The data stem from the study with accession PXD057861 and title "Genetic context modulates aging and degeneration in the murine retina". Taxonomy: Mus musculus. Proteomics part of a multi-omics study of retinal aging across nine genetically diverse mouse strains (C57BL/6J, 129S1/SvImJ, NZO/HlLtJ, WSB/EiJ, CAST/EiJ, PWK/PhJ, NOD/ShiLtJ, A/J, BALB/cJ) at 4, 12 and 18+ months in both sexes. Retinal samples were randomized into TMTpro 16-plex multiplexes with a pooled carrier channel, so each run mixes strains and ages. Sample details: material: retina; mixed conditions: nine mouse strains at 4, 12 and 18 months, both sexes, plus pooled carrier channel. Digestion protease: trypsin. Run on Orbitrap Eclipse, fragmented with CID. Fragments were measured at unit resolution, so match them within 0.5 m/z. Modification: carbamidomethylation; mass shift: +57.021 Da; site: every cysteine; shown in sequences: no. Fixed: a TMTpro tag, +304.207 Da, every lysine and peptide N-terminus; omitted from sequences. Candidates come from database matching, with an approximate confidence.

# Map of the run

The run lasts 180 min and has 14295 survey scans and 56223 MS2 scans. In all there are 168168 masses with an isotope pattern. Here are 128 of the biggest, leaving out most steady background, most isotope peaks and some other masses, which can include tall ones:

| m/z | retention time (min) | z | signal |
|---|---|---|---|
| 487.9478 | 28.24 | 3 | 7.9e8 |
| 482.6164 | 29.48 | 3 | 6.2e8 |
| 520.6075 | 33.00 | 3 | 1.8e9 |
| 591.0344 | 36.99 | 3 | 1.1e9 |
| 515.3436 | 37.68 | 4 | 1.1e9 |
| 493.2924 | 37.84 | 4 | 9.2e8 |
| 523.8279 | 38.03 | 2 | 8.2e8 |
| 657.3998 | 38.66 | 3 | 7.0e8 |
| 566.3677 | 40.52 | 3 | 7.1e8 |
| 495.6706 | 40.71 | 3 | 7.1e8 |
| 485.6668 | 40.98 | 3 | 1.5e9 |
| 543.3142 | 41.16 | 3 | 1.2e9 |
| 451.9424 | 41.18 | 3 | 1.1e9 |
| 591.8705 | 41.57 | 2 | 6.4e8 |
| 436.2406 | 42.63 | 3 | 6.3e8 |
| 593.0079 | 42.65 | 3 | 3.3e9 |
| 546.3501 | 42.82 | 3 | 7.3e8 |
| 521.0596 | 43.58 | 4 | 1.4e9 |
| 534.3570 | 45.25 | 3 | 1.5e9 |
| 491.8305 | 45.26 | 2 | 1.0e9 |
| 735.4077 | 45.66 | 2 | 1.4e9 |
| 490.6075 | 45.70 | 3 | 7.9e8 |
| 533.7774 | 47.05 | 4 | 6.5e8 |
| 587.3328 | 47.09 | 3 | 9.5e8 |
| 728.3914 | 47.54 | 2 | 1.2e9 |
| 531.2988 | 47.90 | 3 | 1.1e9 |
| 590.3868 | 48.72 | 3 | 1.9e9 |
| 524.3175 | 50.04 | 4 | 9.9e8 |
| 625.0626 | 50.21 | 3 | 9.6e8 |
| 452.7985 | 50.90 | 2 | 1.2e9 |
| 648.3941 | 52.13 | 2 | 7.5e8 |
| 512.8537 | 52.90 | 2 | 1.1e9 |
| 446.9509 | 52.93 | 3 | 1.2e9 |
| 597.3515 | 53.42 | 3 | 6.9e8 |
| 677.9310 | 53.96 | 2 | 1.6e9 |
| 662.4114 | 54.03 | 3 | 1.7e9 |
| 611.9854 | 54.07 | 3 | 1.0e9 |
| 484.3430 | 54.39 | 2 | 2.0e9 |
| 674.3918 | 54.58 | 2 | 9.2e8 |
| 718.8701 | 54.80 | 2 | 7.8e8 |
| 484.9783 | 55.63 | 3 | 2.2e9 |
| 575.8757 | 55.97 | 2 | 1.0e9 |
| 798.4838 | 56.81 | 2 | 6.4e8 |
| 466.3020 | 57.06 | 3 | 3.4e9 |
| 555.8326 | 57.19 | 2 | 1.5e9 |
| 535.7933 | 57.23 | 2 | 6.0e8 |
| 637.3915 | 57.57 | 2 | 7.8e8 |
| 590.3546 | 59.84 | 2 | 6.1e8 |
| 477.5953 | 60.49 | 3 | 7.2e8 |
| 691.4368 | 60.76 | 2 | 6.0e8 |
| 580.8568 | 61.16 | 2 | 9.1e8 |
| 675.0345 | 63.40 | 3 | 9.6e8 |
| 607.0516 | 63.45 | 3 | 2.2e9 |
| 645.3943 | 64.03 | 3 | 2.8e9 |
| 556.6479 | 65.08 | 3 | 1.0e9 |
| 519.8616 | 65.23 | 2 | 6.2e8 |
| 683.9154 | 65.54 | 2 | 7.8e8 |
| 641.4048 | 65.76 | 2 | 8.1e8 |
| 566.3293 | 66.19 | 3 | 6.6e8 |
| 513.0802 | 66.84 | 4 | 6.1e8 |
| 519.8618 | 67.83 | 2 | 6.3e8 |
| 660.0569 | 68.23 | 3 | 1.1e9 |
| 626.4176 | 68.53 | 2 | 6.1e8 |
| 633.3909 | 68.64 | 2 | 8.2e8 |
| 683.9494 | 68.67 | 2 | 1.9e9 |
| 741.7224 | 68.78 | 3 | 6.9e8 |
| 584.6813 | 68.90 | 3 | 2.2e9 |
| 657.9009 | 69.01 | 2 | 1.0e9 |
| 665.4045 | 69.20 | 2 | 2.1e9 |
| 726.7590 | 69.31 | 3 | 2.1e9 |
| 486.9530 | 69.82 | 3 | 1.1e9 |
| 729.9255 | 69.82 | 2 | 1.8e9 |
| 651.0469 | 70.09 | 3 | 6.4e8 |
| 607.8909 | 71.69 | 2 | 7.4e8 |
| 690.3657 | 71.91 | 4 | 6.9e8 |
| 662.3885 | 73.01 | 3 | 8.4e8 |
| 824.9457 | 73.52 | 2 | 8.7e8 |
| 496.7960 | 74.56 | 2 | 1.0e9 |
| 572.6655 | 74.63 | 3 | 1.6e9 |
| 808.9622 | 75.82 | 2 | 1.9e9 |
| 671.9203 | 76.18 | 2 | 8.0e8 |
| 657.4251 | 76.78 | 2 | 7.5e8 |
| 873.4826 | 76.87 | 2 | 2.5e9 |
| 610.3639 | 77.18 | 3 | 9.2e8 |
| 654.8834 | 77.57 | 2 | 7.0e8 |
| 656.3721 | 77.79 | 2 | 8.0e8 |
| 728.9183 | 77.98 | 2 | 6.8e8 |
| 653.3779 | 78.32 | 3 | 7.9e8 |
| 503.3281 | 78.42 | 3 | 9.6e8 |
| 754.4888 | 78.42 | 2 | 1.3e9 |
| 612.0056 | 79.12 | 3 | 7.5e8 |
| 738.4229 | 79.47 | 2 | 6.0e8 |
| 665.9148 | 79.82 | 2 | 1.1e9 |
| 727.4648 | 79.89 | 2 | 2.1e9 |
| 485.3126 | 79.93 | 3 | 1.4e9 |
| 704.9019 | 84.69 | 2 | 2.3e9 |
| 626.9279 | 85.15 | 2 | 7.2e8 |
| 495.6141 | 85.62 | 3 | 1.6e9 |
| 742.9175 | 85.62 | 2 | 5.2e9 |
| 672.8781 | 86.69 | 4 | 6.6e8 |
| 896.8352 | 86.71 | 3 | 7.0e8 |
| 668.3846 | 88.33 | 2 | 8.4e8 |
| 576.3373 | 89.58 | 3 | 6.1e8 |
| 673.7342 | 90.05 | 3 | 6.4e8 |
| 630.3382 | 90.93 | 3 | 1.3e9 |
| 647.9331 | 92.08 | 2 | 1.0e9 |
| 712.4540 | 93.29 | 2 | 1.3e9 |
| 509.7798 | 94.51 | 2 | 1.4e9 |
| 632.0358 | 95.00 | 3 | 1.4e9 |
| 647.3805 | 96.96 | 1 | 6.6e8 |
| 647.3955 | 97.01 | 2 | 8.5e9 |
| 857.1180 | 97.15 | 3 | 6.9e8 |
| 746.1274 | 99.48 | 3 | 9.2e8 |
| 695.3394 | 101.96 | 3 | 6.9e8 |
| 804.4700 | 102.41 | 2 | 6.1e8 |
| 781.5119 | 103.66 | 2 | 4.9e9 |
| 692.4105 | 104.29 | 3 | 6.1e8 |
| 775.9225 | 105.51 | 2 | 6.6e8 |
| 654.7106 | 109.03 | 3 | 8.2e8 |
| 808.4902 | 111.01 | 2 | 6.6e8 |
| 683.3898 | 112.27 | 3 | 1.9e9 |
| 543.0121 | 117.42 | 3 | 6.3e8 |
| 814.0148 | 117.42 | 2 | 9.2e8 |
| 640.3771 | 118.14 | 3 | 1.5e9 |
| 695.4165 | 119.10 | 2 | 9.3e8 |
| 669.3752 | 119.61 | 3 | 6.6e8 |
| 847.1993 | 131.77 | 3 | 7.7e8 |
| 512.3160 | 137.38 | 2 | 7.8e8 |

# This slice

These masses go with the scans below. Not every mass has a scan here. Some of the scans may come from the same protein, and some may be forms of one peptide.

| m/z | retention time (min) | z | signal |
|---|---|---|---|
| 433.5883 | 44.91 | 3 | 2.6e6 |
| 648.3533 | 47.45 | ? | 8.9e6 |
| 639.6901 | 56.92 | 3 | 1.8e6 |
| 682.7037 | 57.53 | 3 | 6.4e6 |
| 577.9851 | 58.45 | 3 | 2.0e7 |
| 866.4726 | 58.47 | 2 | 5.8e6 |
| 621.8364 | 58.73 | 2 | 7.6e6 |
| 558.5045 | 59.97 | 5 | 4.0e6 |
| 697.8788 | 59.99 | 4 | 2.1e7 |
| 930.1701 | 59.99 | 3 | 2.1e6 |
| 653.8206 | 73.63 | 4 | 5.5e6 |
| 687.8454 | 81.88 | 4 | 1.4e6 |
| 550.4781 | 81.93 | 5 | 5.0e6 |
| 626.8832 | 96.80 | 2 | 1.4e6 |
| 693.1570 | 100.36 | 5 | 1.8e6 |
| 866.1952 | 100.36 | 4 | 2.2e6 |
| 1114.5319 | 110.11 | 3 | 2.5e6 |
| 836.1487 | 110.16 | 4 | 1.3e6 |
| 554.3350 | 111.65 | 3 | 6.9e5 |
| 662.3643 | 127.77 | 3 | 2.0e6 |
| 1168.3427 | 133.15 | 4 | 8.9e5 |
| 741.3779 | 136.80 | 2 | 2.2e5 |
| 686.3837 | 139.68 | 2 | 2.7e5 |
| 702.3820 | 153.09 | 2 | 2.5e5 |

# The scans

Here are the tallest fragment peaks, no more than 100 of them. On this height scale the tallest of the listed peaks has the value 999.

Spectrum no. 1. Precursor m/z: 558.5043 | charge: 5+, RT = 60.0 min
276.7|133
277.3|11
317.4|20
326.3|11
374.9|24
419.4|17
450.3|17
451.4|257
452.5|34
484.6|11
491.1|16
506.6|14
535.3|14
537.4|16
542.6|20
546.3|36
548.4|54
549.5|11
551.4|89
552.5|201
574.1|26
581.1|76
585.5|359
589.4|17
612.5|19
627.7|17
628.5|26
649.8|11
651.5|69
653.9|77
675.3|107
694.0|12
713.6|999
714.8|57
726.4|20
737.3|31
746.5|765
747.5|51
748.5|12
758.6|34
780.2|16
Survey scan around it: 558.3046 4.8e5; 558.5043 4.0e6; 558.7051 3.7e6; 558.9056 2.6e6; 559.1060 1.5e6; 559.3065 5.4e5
Fragment assignments:
451.4	y1 +K
552.5	y2 +T
276.7	y2 2+
651.5	y3 +V
548.4	b4 2+
758.6	b7 2+ +QYE
675.3	b12 3+
713.6	b13 3+ +D
746.5	b14 3+ +V
452.5	y1 iso1
Putative peptide: NKEDQYEHLDAADVTK (prob. 99%)
Protein: Heat shock 70 kDa protein 4 (Hspa4, Q61316)

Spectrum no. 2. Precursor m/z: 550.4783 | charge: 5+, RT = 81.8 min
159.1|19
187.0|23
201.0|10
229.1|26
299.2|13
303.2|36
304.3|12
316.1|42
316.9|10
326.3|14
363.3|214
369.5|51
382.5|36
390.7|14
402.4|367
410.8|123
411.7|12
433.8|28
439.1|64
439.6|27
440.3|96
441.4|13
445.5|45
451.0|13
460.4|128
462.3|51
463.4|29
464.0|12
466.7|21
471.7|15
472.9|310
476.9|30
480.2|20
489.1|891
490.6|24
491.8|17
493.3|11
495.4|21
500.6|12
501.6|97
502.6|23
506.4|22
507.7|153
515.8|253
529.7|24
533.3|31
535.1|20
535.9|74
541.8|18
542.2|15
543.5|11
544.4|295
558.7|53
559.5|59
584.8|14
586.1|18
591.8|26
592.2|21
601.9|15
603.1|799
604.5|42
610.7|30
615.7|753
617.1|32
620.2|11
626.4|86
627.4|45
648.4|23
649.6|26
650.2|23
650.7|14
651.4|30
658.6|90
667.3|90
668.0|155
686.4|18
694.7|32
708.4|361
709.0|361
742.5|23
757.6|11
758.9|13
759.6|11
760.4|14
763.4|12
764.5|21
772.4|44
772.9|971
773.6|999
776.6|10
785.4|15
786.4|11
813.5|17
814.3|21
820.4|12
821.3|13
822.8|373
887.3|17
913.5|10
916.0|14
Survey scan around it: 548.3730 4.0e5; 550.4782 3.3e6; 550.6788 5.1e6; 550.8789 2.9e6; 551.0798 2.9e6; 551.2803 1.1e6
Fragment assignments:
303.2	y2 +QR
440.3	y3 +H
626.4	y4 +W
410.8	y6 2+ +GH
460.4	y7 2+ +V
489.1	y8 2+ +G
603.1	y10 2+ +VE
402.4	y10 3+
667.3	y11 2+ +E
507.7	y12 3+ +W
615.7	b8 2+
772.9	b10 2+ +WE
822.8	b11 2+ +V
658.6	y11-H2O 2+
708.4	b9 2+ or b16 3+
441.4	y3 iso1
627.4	y4 iso1
Putative peptide: YPGDHELLWEVEGVGHWHQR (prob. 99%)
Protein: Soluble lamin-associated protein of 75 kDa (Fam169a, Q5XG69)

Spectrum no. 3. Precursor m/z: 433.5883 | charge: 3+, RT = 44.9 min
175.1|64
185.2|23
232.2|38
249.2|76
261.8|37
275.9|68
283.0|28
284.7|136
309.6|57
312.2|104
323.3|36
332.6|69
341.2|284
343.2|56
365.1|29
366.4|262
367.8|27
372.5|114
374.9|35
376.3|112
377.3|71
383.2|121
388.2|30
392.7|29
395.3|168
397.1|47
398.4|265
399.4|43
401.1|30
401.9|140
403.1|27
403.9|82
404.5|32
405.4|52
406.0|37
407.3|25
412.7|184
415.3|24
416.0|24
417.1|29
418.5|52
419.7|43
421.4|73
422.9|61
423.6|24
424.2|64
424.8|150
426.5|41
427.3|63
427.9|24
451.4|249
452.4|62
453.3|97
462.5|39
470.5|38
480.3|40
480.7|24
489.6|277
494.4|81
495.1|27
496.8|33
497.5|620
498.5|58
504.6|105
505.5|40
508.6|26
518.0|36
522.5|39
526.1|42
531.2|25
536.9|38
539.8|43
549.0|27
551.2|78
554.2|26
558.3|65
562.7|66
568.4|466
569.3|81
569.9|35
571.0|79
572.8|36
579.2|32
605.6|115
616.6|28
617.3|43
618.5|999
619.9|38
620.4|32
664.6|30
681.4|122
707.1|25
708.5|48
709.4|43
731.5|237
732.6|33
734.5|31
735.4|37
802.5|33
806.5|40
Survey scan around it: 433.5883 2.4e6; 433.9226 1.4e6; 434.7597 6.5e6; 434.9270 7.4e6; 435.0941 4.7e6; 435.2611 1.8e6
Fragment assignments:
175.1	y1 +R
232.2	y2 +G
497.5	y5 +AGH
568.4	y6 +A
284.7	y6 2+
681.4	y7 +I
341.2	y7 2+
618.5	b3 +VVD
731.5	b4 +I
802.5	b5 +A
401.9	b5 2+
376.3	a1
498.5	y5 iso1
569.3	y6 iso1
732.6	b4 iso1
Putative peptide: VVDIAAGHGR (prob. 99%)
Protein: Methylase (P70344)

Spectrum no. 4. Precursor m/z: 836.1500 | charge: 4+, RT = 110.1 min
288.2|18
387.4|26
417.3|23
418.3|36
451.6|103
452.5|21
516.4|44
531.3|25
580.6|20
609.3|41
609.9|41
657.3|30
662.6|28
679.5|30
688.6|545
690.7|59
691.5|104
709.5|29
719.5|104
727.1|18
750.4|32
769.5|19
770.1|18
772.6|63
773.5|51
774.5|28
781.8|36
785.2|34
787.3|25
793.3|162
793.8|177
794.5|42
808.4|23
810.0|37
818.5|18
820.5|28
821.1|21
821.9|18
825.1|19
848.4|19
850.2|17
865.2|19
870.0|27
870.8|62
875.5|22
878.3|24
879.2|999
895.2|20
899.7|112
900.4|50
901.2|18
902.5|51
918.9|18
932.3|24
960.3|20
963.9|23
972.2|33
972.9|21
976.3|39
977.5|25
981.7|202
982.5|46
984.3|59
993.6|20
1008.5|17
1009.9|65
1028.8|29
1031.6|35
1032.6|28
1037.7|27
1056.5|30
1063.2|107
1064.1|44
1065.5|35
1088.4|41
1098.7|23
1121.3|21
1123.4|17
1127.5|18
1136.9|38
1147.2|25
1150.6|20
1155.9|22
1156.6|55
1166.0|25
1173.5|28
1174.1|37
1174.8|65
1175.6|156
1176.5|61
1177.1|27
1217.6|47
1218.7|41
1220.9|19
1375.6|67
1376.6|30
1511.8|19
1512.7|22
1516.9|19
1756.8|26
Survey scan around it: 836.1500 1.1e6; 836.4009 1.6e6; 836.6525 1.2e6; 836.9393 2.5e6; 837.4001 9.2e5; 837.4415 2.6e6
Fragment assignments:
417.3	y3 +ELR
719.5	y6 +GNM
848.4	y7 +E
1375.6	y12
688.6	y12 2+
793.8	y14 2+ +PI
899.7	y16 2+ +NV
981.7	y17 2+ +Y
1063.2	y18 2+ +Y
1155.9	y20 2+ +GE
418.3	b1 +L
902.5	b5
451.6	b5 2+
1031.6	b6 +E
1217.6	b8 +GE
1756.8	b12
879.2	b12 2+
1174.1	b18-H2O 2+
1218.7	b8 iso1
1376.6	y12 iso1
Putative peptide: LLNQEEGEYYNVPIPEGDEEGNMELR (prob. 99%)
Protein: a variant or close relative of Protein kinase C alpha type (Prkca, P20444)

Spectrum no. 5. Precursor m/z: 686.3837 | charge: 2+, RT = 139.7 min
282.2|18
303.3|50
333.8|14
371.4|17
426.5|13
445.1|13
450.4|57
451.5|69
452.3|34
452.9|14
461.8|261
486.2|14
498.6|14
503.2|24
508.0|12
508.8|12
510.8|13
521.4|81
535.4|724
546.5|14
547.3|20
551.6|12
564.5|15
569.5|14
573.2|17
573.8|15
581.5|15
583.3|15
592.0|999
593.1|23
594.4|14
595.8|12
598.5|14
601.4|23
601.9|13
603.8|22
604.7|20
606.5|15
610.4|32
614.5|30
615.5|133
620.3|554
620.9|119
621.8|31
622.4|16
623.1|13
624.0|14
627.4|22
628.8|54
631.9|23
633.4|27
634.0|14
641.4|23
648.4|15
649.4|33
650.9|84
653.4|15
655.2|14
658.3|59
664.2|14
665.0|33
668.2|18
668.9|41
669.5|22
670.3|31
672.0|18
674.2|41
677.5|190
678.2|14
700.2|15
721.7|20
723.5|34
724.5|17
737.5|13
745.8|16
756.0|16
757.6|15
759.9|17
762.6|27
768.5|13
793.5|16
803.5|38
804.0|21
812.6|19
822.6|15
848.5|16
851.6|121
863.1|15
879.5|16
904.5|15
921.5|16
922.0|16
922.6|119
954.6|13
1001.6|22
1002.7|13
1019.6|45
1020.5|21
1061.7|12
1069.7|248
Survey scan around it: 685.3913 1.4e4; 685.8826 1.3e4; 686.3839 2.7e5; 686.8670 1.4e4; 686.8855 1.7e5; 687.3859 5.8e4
Fragment assignments:
303.3	y3 +LGN
450.4	y4 +F
521.4	y5 +A
649.4	y6 +Q
762.6	y7 +L
610.4	b3 +SAF
723.5	b4 +L
851.6	b5 +Q
922.6	b6 +A
1069.7	b7 +F
677.5	p-H2O 2+
724.5	b4 iso1
Putative peptide: SAFLQAFLGN (prob. 99%)
Protein: Mitochondrial Rho GTPase 2 (Rhot2, Q8JZN7)

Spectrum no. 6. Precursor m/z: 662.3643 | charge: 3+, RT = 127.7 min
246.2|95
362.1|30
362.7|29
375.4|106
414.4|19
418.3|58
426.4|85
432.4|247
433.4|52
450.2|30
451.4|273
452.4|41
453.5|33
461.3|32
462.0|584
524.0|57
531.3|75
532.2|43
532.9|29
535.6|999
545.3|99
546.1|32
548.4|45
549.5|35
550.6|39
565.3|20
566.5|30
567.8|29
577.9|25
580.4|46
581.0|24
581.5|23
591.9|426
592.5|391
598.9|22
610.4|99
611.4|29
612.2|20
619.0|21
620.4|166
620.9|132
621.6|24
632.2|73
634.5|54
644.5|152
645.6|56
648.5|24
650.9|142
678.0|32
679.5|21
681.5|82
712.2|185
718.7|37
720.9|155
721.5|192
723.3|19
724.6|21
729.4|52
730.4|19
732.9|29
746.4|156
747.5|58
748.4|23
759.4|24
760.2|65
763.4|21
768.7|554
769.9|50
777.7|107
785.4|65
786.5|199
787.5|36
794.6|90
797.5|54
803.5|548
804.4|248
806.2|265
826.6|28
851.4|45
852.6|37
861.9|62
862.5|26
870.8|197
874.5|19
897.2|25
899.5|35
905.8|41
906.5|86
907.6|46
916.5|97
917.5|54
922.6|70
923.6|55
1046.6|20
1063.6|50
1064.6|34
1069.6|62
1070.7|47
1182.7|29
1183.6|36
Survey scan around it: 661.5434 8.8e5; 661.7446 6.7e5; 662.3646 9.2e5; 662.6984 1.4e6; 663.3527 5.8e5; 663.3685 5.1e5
Against scan 5, this peptide measures about 613.32 Da heavier. Shared peaks include scan 5's b3, b6 and b7. Moved by the same mass: scan 5's y3 to 916.5 (y9 here), y4 to 1063.6 (y10 here).
Fragment assignments:
246.2	y2 +AR
375.4	y3 +E
432.4	y4 +G
545.3	y5 +L
746.4	y7 +NS
803.5	y8 +G
916.5	y9 +L
1063.6	y10 +F
567.8	y11 2+ +A
610.4	b3 +SAF
426.4	b5 2+ +LQ
922.6	b6 +A
462.0	b6 2+
1069.6	b7 +F
535.6	b7 2+
1182.7	b8 +L
591.9	b8 2+
620.4	b9 2+ +G
720.9	b11 2+ +NS
777.7	b12 2+ +L
806.2	b13 2+ +G
870.8	b14 2+ +E
729.4	y7-NH3
786.5	y8-NH3
712.2	b11-H2O 2+
768.7	b12-H2O 2+
433.4	y4 iso1
730.4	y7-NH3 iso1
747.5	y7 iso1
787.5	y8-NH3 iso1
804.4	y8 iso1
917.5	y9 iso1
1064.6	y10 iso1
1070.7	b7 iso1
Putative peptide: SAFLQAFLGNSLGEAR (prob. 99%)
Protein: Mitochondrial Rho GTPase 2 (Rhot2, Q8JZN7)

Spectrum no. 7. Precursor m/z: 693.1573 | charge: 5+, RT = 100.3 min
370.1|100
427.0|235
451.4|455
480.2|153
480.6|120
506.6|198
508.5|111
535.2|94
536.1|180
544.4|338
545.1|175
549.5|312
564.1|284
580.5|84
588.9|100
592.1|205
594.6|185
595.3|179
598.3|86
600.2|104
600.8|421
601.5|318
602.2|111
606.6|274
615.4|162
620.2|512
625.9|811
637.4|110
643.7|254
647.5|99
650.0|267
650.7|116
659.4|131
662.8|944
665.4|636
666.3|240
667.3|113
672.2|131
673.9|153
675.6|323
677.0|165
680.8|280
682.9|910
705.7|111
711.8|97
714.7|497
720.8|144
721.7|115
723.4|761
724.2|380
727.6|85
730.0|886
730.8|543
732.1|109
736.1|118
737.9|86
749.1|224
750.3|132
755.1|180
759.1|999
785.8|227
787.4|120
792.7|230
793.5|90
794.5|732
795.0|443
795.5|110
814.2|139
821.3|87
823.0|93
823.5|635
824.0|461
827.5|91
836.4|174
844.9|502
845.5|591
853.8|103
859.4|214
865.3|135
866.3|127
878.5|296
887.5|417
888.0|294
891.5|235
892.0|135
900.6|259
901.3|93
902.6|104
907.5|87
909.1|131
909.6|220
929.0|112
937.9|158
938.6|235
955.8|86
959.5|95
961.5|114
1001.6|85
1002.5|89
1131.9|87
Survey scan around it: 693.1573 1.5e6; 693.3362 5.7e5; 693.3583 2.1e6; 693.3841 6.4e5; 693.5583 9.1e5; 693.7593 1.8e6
Fragment assignments:
451.4	y1 +K
959.5	y5
544.4	y6 2+ +Q
665.4	y8 2+ +EL
730.0	y9 2+ +E
794.5	y10 2+ +E
909.1	y12 2+ +QT
427.0	b5 2+
723.4	b10 2+
759.1	b11 2+ +A
823.5	b12 2+ +E
887.5	b13 2+ +Q
1002.5	b15 2+ +TE
Putative peptide: VPTHIVDYSEAEQTEEELQEEIHK (prob. 99%)
Protein: Mitochondrial Rho GTPase 2 (Rhot2, Q8JZN7)

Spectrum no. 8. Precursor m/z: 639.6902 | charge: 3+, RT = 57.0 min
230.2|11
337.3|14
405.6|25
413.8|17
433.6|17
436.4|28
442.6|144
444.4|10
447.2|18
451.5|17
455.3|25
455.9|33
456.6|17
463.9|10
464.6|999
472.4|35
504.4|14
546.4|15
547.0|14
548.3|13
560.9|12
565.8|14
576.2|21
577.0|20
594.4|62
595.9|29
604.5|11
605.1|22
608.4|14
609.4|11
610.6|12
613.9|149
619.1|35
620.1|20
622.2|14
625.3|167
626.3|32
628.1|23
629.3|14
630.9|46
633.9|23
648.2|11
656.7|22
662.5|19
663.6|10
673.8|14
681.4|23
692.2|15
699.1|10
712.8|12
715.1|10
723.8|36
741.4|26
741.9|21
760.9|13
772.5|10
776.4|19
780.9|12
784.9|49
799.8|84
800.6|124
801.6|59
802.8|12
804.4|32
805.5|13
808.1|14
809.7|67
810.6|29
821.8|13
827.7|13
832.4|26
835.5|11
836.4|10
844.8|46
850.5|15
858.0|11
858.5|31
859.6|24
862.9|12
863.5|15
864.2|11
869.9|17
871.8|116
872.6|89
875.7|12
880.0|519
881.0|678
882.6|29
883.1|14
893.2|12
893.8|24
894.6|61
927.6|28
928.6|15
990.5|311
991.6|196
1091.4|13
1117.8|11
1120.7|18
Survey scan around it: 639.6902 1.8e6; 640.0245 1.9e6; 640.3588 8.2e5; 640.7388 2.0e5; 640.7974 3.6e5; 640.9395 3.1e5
Fragment assignments:
472.4	y4
927.6	y8
464.6	y8 2+
613.9	y11 2+ +LAD
741.4	y14 2+ +GTP
436.4	b1 +M
594.4	b3 +GT
804.4	b5 +PL
990.5	b7 +AD
871.8	b14 2+
633.9	p-H2O 3+
805.5	b5 iso1
928.6	y8 iso1
991.6	b7 iso1
Putative peptide: MGTPLADTPTRPVTR (prob. 99%)
Protein: Dihydropyrimidinase-related protein 5 (Dpysl5, Q9EQF6)

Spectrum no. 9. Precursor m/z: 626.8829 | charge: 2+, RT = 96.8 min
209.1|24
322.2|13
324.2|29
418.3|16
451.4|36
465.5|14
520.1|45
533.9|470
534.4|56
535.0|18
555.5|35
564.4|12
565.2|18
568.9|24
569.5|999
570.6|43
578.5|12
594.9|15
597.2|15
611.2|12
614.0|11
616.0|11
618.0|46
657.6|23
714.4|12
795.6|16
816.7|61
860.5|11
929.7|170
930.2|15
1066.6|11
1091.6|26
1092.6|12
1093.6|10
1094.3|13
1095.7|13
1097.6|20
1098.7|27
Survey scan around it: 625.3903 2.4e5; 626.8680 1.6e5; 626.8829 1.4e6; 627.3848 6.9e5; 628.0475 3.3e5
Fragment assignments:
324.2	y3 +HAP
816.7	b5
929.7	b6 +L
533.9	b7 2+ +H
569.5	b8 2+ +A
618.0	p-H2O 2+
Putative peptide: LVEGILHAP (prob. 98%)
Protein: TAR DNA-binding protein 43 (Tardbp, Q921F2)

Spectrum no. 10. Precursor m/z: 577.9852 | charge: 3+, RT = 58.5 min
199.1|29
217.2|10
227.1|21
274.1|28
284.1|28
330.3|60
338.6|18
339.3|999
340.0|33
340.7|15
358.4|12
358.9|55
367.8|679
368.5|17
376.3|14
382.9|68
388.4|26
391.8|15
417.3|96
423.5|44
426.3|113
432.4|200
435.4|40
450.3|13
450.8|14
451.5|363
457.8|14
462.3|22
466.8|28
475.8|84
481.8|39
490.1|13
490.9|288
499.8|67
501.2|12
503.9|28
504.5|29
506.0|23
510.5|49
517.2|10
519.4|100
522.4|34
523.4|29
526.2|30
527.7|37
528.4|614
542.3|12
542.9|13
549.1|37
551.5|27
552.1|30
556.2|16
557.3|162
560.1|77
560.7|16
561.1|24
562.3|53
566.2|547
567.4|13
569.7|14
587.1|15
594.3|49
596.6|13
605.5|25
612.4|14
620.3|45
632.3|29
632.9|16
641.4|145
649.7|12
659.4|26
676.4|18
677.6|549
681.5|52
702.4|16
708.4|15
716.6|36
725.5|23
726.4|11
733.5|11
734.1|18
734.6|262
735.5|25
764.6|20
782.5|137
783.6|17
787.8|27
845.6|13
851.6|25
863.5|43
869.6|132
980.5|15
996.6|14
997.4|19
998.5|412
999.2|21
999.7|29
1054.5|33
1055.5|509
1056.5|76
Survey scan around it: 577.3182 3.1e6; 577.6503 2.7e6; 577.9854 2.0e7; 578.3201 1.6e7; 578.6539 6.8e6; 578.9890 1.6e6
Fragment assignments:
451.5	y1 +K
677.6	y3 +PE
339.3	y3 2+
734.6	y4 +G
367.8	y4 2+
863.5	y5 +E
432.4	y5 2+
475.8	y6 2+ +S
605.5	y9 2+ +AST
594.3	b3 +AFA
681.5	b4 +S
782.5	b5 +T
869.6	b6 +S
998.5	b7 +E
1055.5	b8 +G
528.4	b8 2+
641.4	b10 2+ +PE
716.6	y4-H2O
426.3	b6-H2O 2+
490.9	b7-H2O 2+
519.4	b8-H2O 2+
735.5	y4 iso1
783.6	b5 iso1
1056.5	b8 iso1
Putative peptide: AFASTSEGPEK (prob. 99%)
Protein: Soluble lamin-associated protein of 75 kDa (Fam169a, Q5XG69)

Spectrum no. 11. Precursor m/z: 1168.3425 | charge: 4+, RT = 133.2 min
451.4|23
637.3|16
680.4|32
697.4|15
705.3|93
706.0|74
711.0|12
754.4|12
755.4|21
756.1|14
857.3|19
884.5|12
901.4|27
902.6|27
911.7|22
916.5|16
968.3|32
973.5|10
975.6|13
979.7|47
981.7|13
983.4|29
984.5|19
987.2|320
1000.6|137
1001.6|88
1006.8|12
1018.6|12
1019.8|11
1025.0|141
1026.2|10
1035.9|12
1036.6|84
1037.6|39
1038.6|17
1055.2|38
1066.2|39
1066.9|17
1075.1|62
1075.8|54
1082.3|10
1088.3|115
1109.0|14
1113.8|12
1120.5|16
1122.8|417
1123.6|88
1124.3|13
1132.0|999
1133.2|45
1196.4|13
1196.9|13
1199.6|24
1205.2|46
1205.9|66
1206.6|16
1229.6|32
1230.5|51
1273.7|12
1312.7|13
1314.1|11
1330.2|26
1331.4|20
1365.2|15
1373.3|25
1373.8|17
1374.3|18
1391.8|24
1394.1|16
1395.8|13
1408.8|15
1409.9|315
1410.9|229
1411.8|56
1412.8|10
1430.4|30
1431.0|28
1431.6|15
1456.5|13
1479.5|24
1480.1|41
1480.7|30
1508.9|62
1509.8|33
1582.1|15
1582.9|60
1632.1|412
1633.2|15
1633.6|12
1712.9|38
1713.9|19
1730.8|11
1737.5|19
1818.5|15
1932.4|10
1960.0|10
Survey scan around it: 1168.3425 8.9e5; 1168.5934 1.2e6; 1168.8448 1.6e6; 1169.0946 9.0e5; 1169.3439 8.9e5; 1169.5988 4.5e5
Fragment assignments:
451.4	y1 +K
680.4	y3 +TQ
979.7	y6 +GNQ
1036.6	y7 +G
1199.6	y8 +Y
1409.9	y10 +PL
705.3	y10 2+
1508.9	y11 +V
1712.9	y13 +GF
1205.2	y20 2+
1000.6	b6
1075.1	b16 2+
1132.0	b17 2+ +I
1229.6	b19 2+ +PV
1373.3	b22 2+ +SLS
1430.4	b23 2+ +N
1480.1	b24 2+ +V
1391.8	y10-H2O
1122.8	b17-H2O 2+
1001.6	b6 iso1
1037.6	y7 iso1
1410.9	y10 iso1
1509.8	y11 iso1
1713.9	y13 iso1
Putative peptide: CGDPEHPECFSSLNITIPVSLSNVGFVPLYGGNQTQK (prob. 99%)
Protein: Soluble lamin-associated protein of 75 kDa (Fam169a, Q5XG69)

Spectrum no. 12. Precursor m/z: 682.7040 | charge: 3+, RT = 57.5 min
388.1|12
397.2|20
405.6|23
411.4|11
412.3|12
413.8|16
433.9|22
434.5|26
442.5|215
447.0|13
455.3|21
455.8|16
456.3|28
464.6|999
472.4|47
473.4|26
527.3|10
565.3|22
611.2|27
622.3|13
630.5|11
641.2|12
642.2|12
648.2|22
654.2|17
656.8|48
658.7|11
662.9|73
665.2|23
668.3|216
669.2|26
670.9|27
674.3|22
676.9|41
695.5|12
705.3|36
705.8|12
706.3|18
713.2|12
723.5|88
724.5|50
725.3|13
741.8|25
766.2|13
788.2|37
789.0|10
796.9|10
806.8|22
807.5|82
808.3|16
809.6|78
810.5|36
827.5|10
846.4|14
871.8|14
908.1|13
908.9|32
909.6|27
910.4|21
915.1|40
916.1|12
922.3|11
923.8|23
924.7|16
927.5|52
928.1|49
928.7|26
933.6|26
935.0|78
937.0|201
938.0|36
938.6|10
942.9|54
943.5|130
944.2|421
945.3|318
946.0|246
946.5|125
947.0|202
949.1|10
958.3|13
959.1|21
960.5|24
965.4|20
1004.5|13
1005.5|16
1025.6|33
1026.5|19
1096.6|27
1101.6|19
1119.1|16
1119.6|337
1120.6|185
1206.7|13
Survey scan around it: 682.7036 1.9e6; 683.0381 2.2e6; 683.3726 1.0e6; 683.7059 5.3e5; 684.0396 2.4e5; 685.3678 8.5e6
Against scan 8, this peptide measures about 129.04 Da heavier. Recurring here: scan 8's y4 and y8 2+. Shifted by that mass: that scan's b1 to 565.3 (b2 here), b3 to 723.5 (b4 here), b5 to 933.6 (b6 here), b7 to 1119.6 (b8 here).
Fragment assignments:
472.4	y4
464.6	y8 2+
434.5	b1 +E
565.3	b2 +M
723.5	b4 +GT
933.6	b6 +PL
1119.6	b8 +AD
937.0	b15 2+
809.6	y7-NH3
724.5	b4 iso1
810.5	y7-NH3 iso1
1120.6	b8 iso1
Putative peptide: EMGTPLADTPTRPVTR (prob. 99%)
Protein: Dihydropyrimidinase-related protein 5 (Dpysl5, Q9EQF6)

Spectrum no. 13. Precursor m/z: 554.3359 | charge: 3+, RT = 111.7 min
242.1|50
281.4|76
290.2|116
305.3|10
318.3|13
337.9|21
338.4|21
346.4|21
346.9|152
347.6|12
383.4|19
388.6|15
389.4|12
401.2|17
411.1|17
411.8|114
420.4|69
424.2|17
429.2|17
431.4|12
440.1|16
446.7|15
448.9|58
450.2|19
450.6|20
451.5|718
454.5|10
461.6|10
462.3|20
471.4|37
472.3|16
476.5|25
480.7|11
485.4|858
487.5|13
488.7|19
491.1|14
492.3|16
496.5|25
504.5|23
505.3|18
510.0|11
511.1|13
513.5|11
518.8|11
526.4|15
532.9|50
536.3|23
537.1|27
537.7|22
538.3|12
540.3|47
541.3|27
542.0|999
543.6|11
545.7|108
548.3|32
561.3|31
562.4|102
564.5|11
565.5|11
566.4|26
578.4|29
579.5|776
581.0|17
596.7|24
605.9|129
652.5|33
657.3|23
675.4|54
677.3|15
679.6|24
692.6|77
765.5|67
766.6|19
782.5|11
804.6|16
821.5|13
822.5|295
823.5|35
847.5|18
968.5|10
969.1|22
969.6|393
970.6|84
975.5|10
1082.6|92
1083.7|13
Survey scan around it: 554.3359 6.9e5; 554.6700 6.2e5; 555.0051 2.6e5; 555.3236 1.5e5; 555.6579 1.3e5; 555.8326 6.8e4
Fragment assignments:
451.5	y1 +K
579.5	y2 +Q
290.2	y2 2+
692.6	y3 +L
346.9	y3 2+
420.4	y4 2+ +F
448.9	y5 2+ +G
652.5	b3 +AFE
765.5	b4 +L
822.5	b5 +G
411.8	b5 2+
969.6	b6 +F
485.4	b6 2+
1082.6	b7 +L
542.0	b7 2+
605.9	b8 2+ +Q
562.4	y2-NH3
532.9	b7-H2O 2+
766.6	b4 iso1
823.5	b5 iso1
970.6	b6 iso1
1083.7	b7 iso1
Putative peptide: AFELGFLQK (prob. 99%)
Protein: LanC-like protein 2 (Lancl2, Q9JJK2)

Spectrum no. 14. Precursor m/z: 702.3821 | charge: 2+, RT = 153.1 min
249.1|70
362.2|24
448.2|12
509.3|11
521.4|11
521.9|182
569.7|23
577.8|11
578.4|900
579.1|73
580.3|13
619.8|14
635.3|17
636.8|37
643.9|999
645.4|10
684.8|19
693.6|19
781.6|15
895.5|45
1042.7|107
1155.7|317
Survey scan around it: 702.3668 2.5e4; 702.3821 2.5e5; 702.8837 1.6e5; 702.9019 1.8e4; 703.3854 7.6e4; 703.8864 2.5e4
Fragment assignments:
249.1	y2 +MV
362.2	y3 +L
895.5	b5
1042.7	b6 +F
1155.7	b7 +L
Putative peptide: LTDFNFLMV (prob. 99%)
Protein: Protein kinase C alpha type (Prkca, P20444) (or a close relative)

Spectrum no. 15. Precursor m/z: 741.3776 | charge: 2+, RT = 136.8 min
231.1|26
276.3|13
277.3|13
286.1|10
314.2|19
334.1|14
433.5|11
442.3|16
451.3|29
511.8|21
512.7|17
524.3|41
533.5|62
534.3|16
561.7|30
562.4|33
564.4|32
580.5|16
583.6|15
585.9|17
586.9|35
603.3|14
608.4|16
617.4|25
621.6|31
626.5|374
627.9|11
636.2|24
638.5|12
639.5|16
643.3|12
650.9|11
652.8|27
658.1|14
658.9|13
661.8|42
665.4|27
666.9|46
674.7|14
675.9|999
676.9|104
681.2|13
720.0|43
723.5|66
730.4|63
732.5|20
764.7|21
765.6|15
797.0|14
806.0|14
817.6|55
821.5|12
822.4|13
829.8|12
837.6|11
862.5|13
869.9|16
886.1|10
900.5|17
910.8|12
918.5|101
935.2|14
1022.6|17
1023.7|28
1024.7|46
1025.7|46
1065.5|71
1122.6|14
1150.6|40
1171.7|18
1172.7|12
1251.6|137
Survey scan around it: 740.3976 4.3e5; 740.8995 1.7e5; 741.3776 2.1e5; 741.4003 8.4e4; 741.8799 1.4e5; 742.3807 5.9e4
Fragment assignments:
231.1	y2 +VL
564.4	y5 +FGE
665.4	y6 +T
730.4	b3 +DYF
918.5	b5 +ST
1065.5	b6 +F
1251.6	b8 +GE
732.5	p-H2O 2+
Putative peptide: DYFSTFGEVL (prob. 90%)
Protein: TAR DNA-binding protein 43 (Tardbp, Q921F2)

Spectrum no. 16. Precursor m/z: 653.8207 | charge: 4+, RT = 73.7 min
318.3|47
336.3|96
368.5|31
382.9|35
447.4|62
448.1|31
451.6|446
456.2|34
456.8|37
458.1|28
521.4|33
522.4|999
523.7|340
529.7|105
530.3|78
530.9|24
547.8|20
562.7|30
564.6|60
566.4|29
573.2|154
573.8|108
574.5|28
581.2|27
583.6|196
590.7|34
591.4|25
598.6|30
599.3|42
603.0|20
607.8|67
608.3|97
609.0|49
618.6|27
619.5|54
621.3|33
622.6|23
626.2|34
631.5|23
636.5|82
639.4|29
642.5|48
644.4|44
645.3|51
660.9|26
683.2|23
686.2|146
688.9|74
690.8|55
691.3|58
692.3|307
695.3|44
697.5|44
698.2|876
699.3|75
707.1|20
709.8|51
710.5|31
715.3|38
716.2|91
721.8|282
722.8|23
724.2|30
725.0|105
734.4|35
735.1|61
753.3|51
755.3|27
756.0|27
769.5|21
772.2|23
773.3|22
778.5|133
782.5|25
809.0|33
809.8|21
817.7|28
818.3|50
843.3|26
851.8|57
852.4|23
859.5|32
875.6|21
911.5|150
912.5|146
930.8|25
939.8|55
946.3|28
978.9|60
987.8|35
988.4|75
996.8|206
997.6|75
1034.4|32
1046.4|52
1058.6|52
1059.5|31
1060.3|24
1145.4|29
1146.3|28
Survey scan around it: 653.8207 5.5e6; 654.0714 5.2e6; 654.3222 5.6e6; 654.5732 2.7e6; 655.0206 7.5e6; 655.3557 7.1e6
Fragment assignments:
451.6	y1 +K
522.4	y2 +A
583.6	y8 2+
782.5	b4
911.5	b5 +E
1058.6	b6 +F
529.7	b6 2+
996.8	b15 2+
1059.5	b6 iso1
Putative peptide: FQDSEFSSSQGEDENVAK (prob. 99%)
Protein: Soluble lamin-associated protein of 75 kDa (Fam169a, Q5XG69)

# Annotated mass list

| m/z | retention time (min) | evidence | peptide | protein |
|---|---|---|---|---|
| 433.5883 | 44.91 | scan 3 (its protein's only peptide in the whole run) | VVDIAAGHGR | Methylase (P70344) (rests on one peptide) |
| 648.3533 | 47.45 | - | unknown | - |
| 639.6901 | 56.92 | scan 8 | MGTPLADTPTRPVTR | Dpysl5 |
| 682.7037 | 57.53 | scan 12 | EMGTPLADTPTRPVTR | Dpysl5 |
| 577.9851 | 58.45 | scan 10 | AFASTSEGPEK | Fam169a |
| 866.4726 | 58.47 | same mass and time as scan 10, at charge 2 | AFASTSEGPEK | Fam169a |
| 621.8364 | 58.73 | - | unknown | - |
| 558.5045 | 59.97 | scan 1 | NKEDQYEHLDAADVTK | Hspa4 |
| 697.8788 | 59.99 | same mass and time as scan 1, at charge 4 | NKEDQYEHLDAADVTK | Hspa4 |
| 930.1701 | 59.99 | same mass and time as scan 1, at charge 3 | NKEDQYEHLDAADVTK | Hspa4 |
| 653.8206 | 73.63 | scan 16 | FQDSEFSSSQGEDENVAK | Fam169a |
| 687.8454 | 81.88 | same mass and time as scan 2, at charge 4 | YPGDHELLWEVEGVGHWHQR | Fam169a |
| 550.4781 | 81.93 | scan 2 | YPGDHELLWEVEGVGHWHQR | Fam169a |
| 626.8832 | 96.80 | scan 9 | LVEGILHAP | Tardbp |
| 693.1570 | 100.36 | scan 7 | VPTHIVDYSEAEQTEEELQEEIHK | Rhot2 |
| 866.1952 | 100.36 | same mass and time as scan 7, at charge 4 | VPTHIVDYSEAEQTEEELQEEIHK | Rhot2 |
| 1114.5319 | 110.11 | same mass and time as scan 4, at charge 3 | LLNQEEGEYYNVPIPEGDEEGNMELR | a variant or close relative of Prkca |
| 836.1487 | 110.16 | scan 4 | LLNQEEGEYYNVPIPEGDEEGNMELR | a variant or close relative of Prkca |
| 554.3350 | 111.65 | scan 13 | AFELGFLQK | Lancl2 |
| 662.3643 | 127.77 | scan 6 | SAFLQAFLGNSLGEAR | Rhot2 |
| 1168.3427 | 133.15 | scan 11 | CGDPEHPECFSSLNITIPVSLSNVGFVPLYGGNQTQK | Fam169a |
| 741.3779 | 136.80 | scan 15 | DYFSTFGEVL | Tardbp |
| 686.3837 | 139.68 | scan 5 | SAFLQAFLGN | Rhot2 |
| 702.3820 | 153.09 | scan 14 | LTDFNFLMV | Prkca (or a close relative) |

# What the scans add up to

- Scans 2, 10, 11 and 16: 4 peptides of Soluble lamin-associated protein of 75 kDa (Fam169a, Q5XG69). These scans cover residues 29-65, 232-251, 309-319 and 340-357 of its 665 residues.
- Scans 4 and 14: 2 peptides of Protein kinase C alpha type (Prkca, P20444) or of its close relatives.
- Scans 5, 6 and 7: 3 peptides of Mitochondrial Rho GTPase 2 (Rhot2, Q8JZN7). These scans cover residues 51-74 and 431-446 of its 620 residues.
- Scans 8 and 12: 2 peptides of Dihydropyrimidinase-related protein 5 (Dpysl5, Q9EQF6). These scans cover residues 506-521 of its 564 residues.
- Scans 9 and 15: 2 peptides of TAR DNA-binding protein 43 (Tardbp, Q921F2). These scans cover residues 56-64 and 122-131 of its 414 residues.